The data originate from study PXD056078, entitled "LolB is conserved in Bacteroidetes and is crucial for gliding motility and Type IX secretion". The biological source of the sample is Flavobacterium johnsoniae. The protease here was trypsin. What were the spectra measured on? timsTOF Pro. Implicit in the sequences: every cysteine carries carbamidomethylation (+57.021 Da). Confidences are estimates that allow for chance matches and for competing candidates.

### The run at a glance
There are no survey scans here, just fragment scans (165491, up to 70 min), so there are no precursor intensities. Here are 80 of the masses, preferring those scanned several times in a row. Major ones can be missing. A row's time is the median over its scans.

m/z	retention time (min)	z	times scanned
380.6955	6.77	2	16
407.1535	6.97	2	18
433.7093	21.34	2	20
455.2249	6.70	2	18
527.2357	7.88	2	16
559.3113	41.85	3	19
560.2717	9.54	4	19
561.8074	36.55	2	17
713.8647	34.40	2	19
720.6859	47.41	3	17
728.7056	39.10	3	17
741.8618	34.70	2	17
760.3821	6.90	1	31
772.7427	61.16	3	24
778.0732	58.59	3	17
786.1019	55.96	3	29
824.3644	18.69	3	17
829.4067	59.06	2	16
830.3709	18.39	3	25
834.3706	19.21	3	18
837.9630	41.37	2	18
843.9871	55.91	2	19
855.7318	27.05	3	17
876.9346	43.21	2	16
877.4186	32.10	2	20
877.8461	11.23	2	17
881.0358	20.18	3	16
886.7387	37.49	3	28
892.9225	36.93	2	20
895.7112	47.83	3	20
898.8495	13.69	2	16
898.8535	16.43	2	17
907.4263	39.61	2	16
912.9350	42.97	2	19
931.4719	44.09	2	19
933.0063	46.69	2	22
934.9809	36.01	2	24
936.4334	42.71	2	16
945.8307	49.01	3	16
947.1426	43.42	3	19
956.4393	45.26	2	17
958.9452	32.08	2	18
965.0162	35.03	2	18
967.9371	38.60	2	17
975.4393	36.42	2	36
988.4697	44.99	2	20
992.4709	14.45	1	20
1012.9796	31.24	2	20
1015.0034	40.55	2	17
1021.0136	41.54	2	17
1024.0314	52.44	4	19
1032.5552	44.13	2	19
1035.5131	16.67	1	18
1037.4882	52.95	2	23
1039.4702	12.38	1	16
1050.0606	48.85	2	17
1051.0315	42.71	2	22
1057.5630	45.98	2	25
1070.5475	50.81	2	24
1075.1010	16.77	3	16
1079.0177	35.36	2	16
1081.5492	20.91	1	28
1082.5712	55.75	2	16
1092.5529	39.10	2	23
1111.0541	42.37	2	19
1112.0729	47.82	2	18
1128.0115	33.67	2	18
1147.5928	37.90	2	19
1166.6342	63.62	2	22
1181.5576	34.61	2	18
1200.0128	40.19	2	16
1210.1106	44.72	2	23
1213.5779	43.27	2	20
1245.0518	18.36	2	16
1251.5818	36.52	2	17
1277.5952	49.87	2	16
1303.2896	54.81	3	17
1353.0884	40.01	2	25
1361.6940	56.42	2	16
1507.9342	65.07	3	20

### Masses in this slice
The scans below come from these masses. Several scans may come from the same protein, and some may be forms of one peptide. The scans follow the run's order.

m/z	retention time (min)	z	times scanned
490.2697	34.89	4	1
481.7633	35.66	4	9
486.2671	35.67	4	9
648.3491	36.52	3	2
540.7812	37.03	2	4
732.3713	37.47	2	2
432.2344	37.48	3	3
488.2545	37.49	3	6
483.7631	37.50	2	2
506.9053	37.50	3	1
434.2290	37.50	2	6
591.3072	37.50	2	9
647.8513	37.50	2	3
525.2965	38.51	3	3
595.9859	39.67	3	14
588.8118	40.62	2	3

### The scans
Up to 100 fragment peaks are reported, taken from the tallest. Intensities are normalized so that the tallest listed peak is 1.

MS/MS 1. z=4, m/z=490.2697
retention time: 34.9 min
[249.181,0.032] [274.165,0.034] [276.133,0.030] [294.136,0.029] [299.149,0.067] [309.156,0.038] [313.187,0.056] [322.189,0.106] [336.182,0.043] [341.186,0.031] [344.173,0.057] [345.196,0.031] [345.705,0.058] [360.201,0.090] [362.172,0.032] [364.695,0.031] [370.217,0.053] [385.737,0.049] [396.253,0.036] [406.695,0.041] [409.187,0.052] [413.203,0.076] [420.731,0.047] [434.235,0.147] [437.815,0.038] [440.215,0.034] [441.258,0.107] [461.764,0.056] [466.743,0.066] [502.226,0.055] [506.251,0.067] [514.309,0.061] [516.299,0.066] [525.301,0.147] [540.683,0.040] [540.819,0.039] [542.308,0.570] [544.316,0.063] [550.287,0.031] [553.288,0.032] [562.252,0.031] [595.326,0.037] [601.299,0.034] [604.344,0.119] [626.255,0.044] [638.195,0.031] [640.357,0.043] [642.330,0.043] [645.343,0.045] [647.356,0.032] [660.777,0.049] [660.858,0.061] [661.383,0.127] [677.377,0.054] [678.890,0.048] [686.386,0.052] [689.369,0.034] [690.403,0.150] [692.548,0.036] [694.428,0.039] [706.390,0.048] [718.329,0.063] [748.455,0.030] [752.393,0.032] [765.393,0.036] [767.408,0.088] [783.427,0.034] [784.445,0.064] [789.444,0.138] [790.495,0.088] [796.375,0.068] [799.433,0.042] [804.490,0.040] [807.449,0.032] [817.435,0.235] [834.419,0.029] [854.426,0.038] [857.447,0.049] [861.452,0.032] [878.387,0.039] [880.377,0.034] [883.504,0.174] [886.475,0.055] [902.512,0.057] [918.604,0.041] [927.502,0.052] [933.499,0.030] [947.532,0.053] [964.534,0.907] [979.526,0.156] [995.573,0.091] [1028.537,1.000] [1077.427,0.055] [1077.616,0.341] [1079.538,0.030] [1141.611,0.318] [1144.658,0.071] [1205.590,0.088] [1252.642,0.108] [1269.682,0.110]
Sequence: RVGGATFQIPM[Oxidation]QIRPDR
Chance of being right: 0.90
Peaks accounted for:
1028.537 y8
964.534 y8-CH4SO
542.308 b6
1077.616 y9-CH4SO
1141.611 y9
817.435 b8
979.526 p(2+)
789.444 a8
661.383 a7
1269.682 y10
1252.642 y10-NH3
441.258 b5
767.408 y6-NH3
506.251 y8-NH3(2+)
784.445 y6
514.309 a6
370.217 b4
336.182 b7-H2O(2+)
799.433 b8-H2O
689.369 b7
345.196 b7(2+)

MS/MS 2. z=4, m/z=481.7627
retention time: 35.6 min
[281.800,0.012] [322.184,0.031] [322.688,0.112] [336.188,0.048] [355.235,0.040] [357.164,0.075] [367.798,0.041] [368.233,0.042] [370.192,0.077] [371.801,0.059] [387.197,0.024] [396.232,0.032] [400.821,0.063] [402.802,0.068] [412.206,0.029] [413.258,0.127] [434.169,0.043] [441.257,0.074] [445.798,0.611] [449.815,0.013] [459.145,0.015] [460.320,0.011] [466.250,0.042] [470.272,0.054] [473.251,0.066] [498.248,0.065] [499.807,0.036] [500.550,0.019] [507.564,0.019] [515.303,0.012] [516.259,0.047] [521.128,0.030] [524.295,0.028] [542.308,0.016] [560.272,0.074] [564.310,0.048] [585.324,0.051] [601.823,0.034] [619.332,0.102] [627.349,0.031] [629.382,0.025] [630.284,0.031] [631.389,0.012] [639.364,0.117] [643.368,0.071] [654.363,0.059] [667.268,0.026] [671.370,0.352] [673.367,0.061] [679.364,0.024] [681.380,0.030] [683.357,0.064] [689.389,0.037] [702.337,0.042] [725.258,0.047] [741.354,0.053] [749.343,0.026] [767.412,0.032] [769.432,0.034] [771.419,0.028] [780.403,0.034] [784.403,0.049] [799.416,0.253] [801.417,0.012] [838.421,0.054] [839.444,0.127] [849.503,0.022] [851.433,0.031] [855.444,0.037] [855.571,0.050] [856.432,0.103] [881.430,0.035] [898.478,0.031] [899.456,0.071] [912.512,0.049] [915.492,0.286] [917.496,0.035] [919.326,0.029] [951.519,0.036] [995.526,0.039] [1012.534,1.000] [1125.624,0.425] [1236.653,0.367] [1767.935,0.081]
Sequence: RVGGAT[Dehydrated]FQIPMQIRPDR
Chance of being right: 0.65
Peaks accounted for:
1012.534 y8
1125.624 y9
1236.653 y10-NH3
671.370 b7
915.492 y7
799.416 b8
639.364 y5-NH3
1767.935 y16
441.257 b5
643.368 a7
912.512 b9
336.188 b7(2+)
995.526 y8-NH3
769.432 b14(2+)
767.412 y6-NH3
627.349 y10(2+)
524.295 b6
387.197 y3

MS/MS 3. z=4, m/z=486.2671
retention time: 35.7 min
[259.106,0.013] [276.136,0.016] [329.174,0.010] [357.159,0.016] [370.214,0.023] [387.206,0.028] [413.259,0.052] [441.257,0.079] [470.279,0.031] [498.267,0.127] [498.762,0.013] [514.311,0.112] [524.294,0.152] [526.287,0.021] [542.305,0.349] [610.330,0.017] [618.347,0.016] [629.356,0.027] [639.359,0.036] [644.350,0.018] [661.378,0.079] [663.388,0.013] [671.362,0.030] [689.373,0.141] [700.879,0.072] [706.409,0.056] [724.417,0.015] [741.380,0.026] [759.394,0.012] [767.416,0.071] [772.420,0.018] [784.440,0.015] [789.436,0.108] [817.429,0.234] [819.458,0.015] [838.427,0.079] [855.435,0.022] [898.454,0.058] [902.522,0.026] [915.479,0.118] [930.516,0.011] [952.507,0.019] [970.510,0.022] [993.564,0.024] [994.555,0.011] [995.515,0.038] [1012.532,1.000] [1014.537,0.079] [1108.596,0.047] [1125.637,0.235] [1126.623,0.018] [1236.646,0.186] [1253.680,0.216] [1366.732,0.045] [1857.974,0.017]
Against scan 1, this peptide measures about 16.01 Da lighter. Shared peaks include scan 1's b4, b5, b6, b7, b8 and y6. Moved by the same mass: scan 1's y8 to 1012.532, y10 to 1253.680.
Sequence: RVGGATFQIPMQIRPDR
Chance of being right: 0.99
Peaks accounted for:
1012.532 y8
542.305 b6
1125.637 y9
817.429 b8
1253.680 y10
1236.646 y10-NH3
524.294 b6-H2O
689.373 b7
498.267 y8-NH3(2+)
915.479 y7
514.311 a6
789.436 a8
441.257 b5
661.378 a7
700.879 y11(2+)
767.416 y6-NH3
898.454 y7-NH3
413.259 a5
1108.596 y9-NH3
995.515 y8-NH3
639.359 y5-NH3
671.362 b7-H2O
387.206 y3
902.522 a9
370.214 b4
618.347 y10-H2O(2+)
276.136 int FQ
357.159 int PMQ
784.440 y6
930.516 b9

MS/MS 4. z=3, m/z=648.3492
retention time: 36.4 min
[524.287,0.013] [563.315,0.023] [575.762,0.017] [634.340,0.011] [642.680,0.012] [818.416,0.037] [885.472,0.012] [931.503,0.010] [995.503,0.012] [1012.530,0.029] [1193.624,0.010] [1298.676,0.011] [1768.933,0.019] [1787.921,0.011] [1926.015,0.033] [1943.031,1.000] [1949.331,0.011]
Relative to scan 3, the neutral mass is about 0.99 Da heavier. Recurring here: that scan's y8. Shifted by that mass: scan 3's b8 to 818.416, b9 to 931.503.
Sequence: RVGGATFQ[Deamidated]IPMQIRPDR
Chance of being right: 0.55
Peaks accounted for:
1943.031 p
818.416 b8
1012.530 y8
563.315 y9(2+)
1768.933 b16
642.680 p-NH3(3+)
995.503 y8-NH3
931.503 b9

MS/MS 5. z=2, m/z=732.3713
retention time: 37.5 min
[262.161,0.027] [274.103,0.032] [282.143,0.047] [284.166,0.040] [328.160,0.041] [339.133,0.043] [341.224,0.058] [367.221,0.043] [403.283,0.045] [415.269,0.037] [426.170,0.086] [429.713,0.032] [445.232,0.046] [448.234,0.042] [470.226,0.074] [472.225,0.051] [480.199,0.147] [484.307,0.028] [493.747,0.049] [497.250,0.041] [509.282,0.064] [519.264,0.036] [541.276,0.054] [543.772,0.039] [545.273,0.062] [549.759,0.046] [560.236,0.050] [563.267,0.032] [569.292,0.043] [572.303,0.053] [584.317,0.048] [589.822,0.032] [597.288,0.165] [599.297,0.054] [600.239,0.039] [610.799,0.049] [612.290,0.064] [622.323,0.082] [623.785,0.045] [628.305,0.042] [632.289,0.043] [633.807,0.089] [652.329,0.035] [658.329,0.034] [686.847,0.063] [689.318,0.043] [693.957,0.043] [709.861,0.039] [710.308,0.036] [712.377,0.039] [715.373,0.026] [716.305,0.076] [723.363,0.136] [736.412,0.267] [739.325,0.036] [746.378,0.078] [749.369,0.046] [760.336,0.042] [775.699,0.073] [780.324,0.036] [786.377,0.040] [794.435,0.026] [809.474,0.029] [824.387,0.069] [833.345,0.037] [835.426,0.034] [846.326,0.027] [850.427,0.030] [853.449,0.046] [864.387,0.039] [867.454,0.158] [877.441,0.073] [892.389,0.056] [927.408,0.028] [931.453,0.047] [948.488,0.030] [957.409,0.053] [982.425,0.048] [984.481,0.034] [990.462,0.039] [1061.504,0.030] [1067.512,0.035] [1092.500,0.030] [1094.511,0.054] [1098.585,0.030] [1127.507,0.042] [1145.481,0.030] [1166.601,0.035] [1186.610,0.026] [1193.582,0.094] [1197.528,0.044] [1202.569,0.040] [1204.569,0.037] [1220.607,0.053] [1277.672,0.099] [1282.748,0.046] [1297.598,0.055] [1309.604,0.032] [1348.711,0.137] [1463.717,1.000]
Sequence: DALTN[Ammonia-loss]VMPHVEVR
Chance of being right: 0.35
Peaks accounted for:
736.412 y6
597.288 b6
867.454 y7
1348.711 y12
723.363 p-H2O(2+)
1277.672 y11
282.143 b3-H2O
569.292 a6
850.427 y7-NH3
1061.504 b10

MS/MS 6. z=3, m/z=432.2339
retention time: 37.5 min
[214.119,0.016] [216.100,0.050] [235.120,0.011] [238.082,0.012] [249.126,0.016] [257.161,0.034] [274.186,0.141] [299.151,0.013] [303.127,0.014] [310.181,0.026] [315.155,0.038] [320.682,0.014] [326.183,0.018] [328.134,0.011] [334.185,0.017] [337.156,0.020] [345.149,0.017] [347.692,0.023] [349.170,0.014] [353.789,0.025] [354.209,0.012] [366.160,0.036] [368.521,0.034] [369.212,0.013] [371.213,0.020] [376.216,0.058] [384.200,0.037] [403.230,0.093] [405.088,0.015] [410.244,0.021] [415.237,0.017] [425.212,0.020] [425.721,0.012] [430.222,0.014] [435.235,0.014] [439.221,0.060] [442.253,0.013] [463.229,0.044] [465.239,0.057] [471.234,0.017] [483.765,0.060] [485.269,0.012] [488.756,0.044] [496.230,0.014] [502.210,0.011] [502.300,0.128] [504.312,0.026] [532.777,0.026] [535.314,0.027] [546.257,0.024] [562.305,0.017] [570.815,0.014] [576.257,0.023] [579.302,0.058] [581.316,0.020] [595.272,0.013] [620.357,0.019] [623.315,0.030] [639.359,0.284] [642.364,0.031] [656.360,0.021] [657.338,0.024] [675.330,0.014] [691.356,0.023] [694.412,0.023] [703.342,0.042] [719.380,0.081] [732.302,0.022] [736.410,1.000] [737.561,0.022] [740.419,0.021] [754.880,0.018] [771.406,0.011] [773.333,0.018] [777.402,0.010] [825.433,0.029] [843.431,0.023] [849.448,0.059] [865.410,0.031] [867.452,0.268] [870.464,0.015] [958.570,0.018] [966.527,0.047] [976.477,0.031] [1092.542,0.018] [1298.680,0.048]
Sequence: LTNVMPHVEVR
Chance of being right: 0.99
Peaks accounted for:
736.410 y6
639.359 y5
867.452 y7
274.186 y2
502.300 y4
403.230 y3
719.380 y6-NH3
483.765 y8(2+)
849.448 y7-H2O
216.100 int TN
966.527 y8
463.229 int PHVE
366.160 int MPH
257.161 y2-NH3
410.244 b4-H2O
214.119 int NV
485.269 y4-NH3
425.721 y7-NH3(2+)
235.120 int PH

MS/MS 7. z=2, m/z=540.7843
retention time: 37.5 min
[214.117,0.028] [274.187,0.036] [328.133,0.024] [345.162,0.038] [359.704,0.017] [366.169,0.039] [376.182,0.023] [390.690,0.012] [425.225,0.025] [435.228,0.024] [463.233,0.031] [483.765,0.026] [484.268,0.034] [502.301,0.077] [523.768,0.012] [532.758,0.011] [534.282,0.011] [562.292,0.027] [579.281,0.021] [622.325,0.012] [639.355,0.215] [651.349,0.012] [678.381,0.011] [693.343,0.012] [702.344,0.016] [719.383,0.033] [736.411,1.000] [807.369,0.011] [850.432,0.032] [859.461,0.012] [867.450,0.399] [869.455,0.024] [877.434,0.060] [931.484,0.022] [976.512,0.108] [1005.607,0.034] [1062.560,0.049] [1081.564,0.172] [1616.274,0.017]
Relative to scan 6, the neutral mass is about 214.13 Da lighter. Shared peaks include scan 6's y2, y4, y5, y6, y7 and y8(2+).
Sequence: NVMPHVEVR
Chance of being right: 0.99
Peaks accounted for:
736.411 y6
867.450 y7
639.355 y5
502.301 y4
345.162 b3
274.187 y2
719.383 y6-NH3
850.432 y7-NH3
463.233 int PHVE
214.117 b2
483.765 y8(2+)
425.225 y7-H2O(2+)
328.133 b3-NH3
579.281 b5
359.704 y6-H2O(2+)
622.325 y5-NH3
807.369 b7

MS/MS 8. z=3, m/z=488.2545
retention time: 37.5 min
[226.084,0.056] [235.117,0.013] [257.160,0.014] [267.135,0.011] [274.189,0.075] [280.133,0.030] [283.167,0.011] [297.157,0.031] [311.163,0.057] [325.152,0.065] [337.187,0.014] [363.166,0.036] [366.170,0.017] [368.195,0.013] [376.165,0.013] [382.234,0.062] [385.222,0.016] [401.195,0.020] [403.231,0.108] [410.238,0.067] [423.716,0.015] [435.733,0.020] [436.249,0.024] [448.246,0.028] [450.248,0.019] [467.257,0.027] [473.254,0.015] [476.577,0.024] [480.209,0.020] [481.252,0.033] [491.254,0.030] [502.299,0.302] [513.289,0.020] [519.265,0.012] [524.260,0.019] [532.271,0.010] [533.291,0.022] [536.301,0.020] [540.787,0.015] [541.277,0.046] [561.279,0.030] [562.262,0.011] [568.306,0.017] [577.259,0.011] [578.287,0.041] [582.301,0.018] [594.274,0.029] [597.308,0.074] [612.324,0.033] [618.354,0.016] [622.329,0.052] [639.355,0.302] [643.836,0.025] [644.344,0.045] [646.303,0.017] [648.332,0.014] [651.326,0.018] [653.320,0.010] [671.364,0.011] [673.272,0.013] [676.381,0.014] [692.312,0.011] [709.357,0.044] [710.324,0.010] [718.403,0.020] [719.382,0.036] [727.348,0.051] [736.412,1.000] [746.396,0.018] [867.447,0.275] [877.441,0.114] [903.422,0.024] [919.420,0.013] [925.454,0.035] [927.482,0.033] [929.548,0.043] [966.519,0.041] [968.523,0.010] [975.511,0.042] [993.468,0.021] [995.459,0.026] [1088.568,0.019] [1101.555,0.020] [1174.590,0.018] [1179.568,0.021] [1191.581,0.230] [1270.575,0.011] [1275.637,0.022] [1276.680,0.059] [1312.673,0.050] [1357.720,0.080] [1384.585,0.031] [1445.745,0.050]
Relative to scan 6, this peptide measures about 168.06 Da heavier. The peaks in common include that scan's y2, y3, y4, y5, y6, y7 and y8.
Sequence: DALT[Dehydrated]NVMPHVEVR
Chance of being right: 0.85
Peaks accounted for:
736.412 y6
502.299 y4
639.355 y5
867.447 y7
403.231 y3
274.189 y2
410.238 int LT[Dehydrated]NV
1276.680 y11
622.329 y5-NH3
727.348 b7
578.287 b6-H2O
966.519 y8
719.382 y6-NH3
297.157 int T[Dehydrated]NV
480.209 b5-NH3
718.403 y6-H2O
582.301 y10(2+)
385.222 y3-H2O
540.787 y9(2+)
257.160 y2-NH3
235.117 int PH
710.324 b7-NH3
532.271 y9-NH3(2+)

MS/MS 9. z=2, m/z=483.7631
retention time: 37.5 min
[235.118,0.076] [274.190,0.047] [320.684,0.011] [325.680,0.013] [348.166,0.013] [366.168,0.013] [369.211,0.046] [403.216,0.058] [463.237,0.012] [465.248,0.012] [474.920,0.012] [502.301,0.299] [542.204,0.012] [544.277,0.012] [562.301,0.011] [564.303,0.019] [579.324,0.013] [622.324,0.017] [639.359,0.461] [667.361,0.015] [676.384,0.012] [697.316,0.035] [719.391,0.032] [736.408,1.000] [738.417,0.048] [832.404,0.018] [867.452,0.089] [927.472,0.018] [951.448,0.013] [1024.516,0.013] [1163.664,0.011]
Compared with scan 7, this peptide measures about 114.04 Da lighter. Recurring here: that scan's y2, y4, y5, y6 and y7.
Sequence: VMPHVEVR
Chance of being right: 0.99
Peaks accounted for:
736.408 y6
639.359 y5
502.301 y4
867.452 y7
235.118 int PH
274.190 y2
719.391 y6-NH3
564.303 b5
622.324 y5-NH3
465.248 int HVEV
562.301 int PHVEV

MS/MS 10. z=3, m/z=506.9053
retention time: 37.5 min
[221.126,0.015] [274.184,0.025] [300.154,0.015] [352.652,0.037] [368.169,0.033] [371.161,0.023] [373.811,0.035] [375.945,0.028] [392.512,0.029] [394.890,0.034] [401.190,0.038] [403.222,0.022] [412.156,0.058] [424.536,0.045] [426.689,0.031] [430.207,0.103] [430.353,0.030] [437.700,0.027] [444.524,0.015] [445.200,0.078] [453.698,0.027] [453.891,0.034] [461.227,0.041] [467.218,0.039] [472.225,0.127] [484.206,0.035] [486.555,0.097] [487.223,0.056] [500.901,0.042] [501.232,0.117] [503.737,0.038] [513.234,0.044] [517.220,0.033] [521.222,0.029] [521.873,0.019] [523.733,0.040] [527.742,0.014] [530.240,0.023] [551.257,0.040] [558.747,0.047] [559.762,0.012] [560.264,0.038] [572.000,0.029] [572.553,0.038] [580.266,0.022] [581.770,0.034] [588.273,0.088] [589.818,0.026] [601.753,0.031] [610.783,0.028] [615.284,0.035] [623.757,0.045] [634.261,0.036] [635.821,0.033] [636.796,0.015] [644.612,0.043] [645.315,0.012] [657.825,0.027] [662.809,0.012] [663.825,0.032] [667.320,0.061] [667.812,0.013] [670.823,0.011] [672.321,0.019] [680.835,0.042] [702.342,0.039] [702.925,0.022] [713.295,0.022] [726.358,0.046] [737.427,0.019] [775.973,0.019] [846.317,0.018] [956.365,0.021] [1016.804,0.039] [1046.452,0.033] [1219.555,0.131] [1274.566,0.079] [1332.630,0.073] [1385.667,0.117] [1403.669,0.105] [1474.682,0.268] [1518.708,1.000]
Sequence: no peptide assigned

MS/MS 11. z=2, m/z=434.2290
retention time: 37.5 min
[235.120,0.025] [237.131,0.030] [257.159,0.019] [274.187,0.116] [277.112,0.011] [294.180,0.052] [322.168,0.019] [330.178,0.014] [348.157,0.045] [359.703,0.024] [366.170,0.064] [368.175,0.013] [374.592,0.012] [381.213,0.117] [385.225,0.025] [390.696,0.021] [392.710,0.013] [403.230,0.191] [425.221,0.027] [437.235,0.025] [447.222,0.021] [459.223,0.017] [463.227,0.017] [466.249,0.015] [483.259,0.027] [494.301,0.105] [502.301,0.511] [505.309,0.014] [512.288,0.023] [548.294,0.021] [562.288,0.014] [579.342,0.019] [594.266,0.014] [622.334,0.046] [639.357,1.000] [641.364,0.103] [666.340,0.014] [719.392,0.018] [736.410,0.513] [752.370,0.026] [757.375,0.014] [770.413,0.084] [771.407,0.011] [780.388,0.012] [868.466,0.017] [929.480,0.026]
Against scan 9, the neutral mass is about 99.07 Da lighter. Shared peaks include scan 9's y2, y4, y5 and y6.
Sequence: MPHVEVR
Chance of being right: 0.99
Peaks accounted for:
639.357 y5
736.410 y6
502.301 y4
403.230 y3
274.187 y2
622.334 y5-NH3
425.221 p-H2O(2+)
235.120 int PH
359.703 y6-H2O(2+)
447.222 b4-H2O
257.159 y2-NH3
463.227 int PHVE
594.266 b5

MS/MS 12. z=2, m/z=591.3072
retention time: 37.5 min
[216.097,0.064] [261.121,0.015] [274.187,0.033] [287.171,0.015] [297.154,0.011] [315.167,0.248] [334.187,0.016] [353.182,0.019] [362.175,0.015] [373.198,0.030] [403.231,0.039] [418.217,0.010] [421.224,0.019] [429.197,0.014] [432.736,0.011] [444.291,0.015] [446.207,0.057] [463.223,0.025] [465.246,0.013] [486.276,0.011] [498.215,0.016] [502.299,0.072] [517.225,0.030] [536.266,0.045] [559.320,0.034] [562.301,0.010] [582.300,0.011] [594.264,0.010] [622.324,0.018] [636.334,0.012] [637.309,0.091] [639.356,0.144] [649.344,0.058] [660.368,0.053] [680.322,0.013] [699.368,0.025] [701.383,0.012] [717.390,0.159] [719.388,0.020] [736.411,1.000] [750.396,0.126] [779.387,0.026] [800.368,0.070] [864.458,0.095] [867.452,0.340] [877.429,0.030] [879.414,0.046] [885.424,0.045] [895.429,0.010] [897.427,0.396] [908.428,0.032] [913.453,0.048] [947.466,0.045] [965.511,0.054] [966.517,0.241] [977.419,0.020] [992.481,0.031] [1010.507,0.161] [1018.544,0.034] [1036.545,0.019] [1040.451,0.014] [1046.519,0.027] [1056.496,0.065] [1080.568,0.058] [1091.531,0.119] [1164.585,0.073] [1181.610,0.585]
Against scan 7, this peptide measures about 101.05 Da heavier. Recurring here: scan 7's y2, y4, y5, y6 and y7. Shifted by that mass: that scan's b2 to 315.167 (b3 here), b3 to 446.207 (b4 here), b5 to 680.322 (b6 here), b7 to 908.428 (b8 here).
Sequence: TNVMPHVEVR
Chance of being right: 0.99
Peaks accounted for:
736.411 y6
1181.610 p
867.452 y7
315.167 b3
966.517 y8
639.356 y5
502.299 y4
216.097 b2
1080.568 y9
446.207 b4
403.231 y3
274.187 y2
908.428 b8
779.387 b7
719.388 y6-NH3
622.324 y5-NH3
334.187 int PHV
287.171 a3
465.246 int HVEV
680.322 b6
297.154 b3-H2O
582.300 p-H2O(2+)
562.301 int PHVEV

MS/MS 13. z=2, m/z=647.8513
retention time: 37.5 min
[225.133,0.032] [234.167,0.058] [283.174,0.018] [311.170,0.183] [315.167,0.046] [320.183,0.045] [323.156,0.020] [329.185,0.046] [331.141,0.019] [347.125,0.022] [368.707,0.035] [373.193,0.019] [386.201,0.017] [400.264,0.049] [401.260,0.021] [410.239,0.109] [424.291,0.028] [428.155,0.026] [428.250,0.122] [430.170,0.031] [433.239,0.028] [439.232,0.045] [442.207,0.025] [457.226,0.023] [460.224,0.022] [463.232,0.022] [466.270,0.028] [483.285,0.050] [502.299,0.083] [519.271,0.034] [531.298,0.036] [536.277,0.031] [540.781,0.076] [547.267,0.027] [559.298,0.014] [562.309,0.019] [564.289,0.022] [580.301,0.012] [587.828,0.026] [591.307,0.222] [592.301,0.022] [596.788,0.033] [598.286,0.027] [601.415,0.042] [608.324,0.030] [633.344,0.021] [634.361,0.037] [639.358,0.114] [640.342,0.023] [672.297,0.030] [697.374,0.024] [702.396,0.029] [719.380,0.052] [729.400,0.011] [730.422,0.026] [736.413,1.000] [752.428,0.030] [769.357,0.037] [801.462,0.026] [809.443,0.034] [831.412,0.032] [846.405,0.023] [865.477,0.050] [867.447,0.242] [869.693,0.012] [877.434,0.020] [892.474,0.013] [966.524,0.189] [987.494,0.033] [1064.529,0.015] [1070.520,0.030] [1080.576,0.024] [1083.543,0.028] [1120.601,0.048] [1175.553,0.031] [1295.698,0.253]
The same neutral mass as scan 6, in a different charge state and at about the same time. Recurring here: that scan's y4, y5, y6, y7 and y8.
Sequence: LTNVMPHVEVR
Chance of being right: 0.99
Peaks accounted for:
736.413 y6
867.447 y7
591.307 y10(2+)
966.524 y8
311.170 b3-H2O
428.250 b4
639.358 y5
410.239 b4-H2O
502.299 y4
540.781 y9(2+)
719.380 y6-NH3
1120.601 b10
329.185 b3
315.167 int TNV
320.183 y5(2+)
531.298 a5
368.707 y6(2+)
1080.576 y9
463.232 int PHVE
386.201 y3-NH3
559.298 b5
892.474 b8

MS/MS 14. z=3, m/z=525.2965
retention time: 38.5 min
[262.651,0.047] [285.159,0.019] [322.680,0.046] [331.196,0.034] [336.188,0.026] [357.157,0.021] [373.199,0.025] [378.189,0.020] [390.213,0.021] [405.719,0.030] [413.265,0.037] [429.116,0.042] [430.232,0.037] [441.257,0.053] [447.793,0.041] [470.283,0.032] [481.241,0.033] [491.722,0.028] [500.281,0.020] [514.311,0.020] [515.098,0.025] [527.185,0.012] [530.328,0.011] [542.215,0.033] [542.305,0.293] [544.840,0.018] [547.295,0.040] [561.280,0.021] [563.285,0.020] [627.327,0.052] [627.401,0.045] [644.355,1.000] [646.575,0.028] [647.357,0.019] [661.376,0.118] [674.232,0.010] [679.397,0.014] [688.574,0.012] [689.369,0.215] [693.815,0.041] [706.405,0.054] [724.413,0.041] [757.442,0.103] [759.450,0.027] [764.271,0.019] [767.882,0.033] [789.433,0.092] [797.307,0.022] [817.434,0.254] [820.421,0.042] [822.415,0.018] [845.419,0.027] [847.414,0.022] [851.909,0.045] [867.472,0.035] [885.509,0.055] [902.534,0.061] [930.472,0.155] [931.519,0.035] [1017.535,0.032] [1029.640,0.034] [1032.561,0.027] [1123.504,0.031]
Relative to scan 3, the neutral mass is about 368.17 Da lighter. Recurring here: that scan's b5, b6, b7 and b8. Moved by the same mass: that scan's y7 to 547.295 (y4 here), y8 to 644.355 (y5 here), y10 to 885.509 (y7 here).
Sequence: RVGGATFQIPMQIR
Chance of being right: 0.90
Peaks accounted for:
644.355 y5
542.305 b6
817.434 b8
689.369 b7
661.376 a7
757.442 y6
789.433 a8
885.509 y7
441.257 b5
627.327 y5-NH3
262.651 b6-H2O(2+)
322.680 y5(2+)
547.295 y4
413.265 a5
1032.561 y8
336.188 b7-H2O(2+)
357.157 int PMQ
514.311 a6

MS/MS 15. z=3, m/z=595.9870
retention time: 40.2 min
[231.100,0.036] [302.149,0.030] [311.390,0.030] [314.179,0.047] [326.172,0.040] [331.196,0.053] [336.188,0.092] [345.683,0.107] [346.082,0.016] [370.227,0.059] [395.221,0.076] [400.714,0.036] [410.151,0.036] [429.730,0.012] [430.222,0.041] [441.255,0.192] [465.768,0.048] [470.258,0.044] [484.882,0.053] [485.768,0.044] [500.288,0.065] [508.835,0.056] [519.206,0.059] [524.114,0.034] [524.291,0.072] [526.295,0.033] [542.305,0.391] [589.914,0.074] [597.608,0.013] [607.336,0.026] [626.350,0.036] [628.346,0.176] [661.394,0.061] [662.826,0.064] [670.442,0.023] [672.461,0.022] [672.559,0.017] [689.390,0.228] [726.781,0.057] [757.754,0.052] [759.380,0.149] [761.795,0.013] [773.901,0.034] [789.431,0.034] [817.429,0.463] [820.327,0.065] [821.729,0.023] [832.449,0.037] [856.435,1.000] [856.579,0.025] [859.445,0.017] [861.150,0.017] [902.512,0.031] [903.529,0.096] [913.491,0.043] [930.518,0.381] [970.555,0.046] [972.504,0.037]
Compared with scan 3, the neutral mass is about 156.10 Da lighter. Shared peaks include that scan's b5, b6, b8 and b9. Shifted by that mass: that scan's y3 to 231.100 (y2 here), y6 to 628.346 (y5 here), y7 to 759.380 (y6 here), y8 to 856.435 (y7 here).
Sequence: RVGGATFQIPMQIRPD
Chance of being right: 0.99
Peaks accounted for:
856.435 y7
817.429 b8
542.305 b6
930.518 b9
441.255 b5
628.346 y5
759.380 y6
336.188 b7-H2O(2+)
524.291 b6-H2O
500.288 y4
370.227 b4
465.768 b9(2+)
913.491 b9-NH3
626.350 int PMQIR
231.100 y2
400.714 b8-NH3(2+)

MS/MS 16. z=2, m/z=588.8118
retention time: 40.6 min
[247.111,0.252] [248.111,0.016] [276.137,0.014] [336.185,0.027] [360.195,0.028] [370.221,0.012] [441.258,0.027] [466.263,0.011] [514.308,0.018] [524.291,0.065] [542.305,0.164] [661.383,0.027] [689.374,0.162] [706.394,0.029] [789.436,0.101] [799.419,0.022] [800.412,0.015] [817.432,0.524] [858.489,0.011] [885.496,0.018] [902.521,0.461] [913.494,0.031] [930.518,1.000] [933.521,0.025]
Relative to scan 14, this peptide measures about 397.26 Da lighter. Shared peaks include that scan's b5, b6, b7 and b8.
Sequence: RVGGATFQIPM
Chance of being right: 0.99
Peaks accounted for:
930.518 b9
817.432 b8
902.521 a9
247.111 y2
542.305 b6
689.374 b7
789.436 a8
524.291 b6-H2O
913.494 b9-NH3
360.195 y3
661.383 a7
336.185 b7-H2O(2+)
441.258 b5
799.419 b8-H2O
514.308 a6
800.412 b8-NH3
276.137 int FQ
370.221 b4

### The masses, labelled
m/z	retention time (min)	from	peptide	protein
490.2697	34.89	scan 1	RVGGATFQIPM[Oxidation]QIRPDR	rpsG
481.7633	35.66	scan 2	RVGGAT[Dehydrated]FQIPMQIRPDR (uncertain)	rpsG, if the peptide is right
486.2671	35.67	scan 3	RVGGATFQIPMQIRPDR	rpsG
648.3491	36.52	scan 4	RVGGATFQ[Deamidated]IPMQIRPDR (uncertain)	rpsG, if the peptide is right
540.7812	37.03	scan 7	NVMPHVEVR	rpsG
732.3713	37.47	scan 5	DALTN[Ammonia-loss]VMPHVEVR (only a guess)	rpsG, if the peptide is right
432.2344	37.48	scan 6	LTNVMPHVEVR	rpsG
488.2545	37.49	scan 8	DALT[Dehydrated]NVMPHVEVR	rpsG
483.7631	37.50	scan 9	VMPHVEVR	rpsG
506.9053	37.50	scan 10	unknown	-
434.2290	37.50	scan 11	MPHVEVR	rpsG
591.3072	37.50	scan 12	TNVMPHVEVR	rpsG
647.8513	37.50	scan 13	LTNVMPHVEVR	rpsG
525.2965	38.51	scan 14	RVGGATFQIPMQIR	rpsG
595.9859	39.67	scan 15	RVGGATFQIPMQIRPD	rpsG
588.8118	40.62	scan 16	RVGGATFQIPM	rpsG

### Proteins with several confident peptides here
- Scans 1, 3, 6, 7, 8, 9, 11, 12, 13, 14, 15 and 16: 10 peptides of Small ribosomal subunit protein uS7 (rpsG, A5FMY4). These scans cover residues 66-78 and 81-97 of its 158 residues. Scans 2, 4 and 5 may belong here too.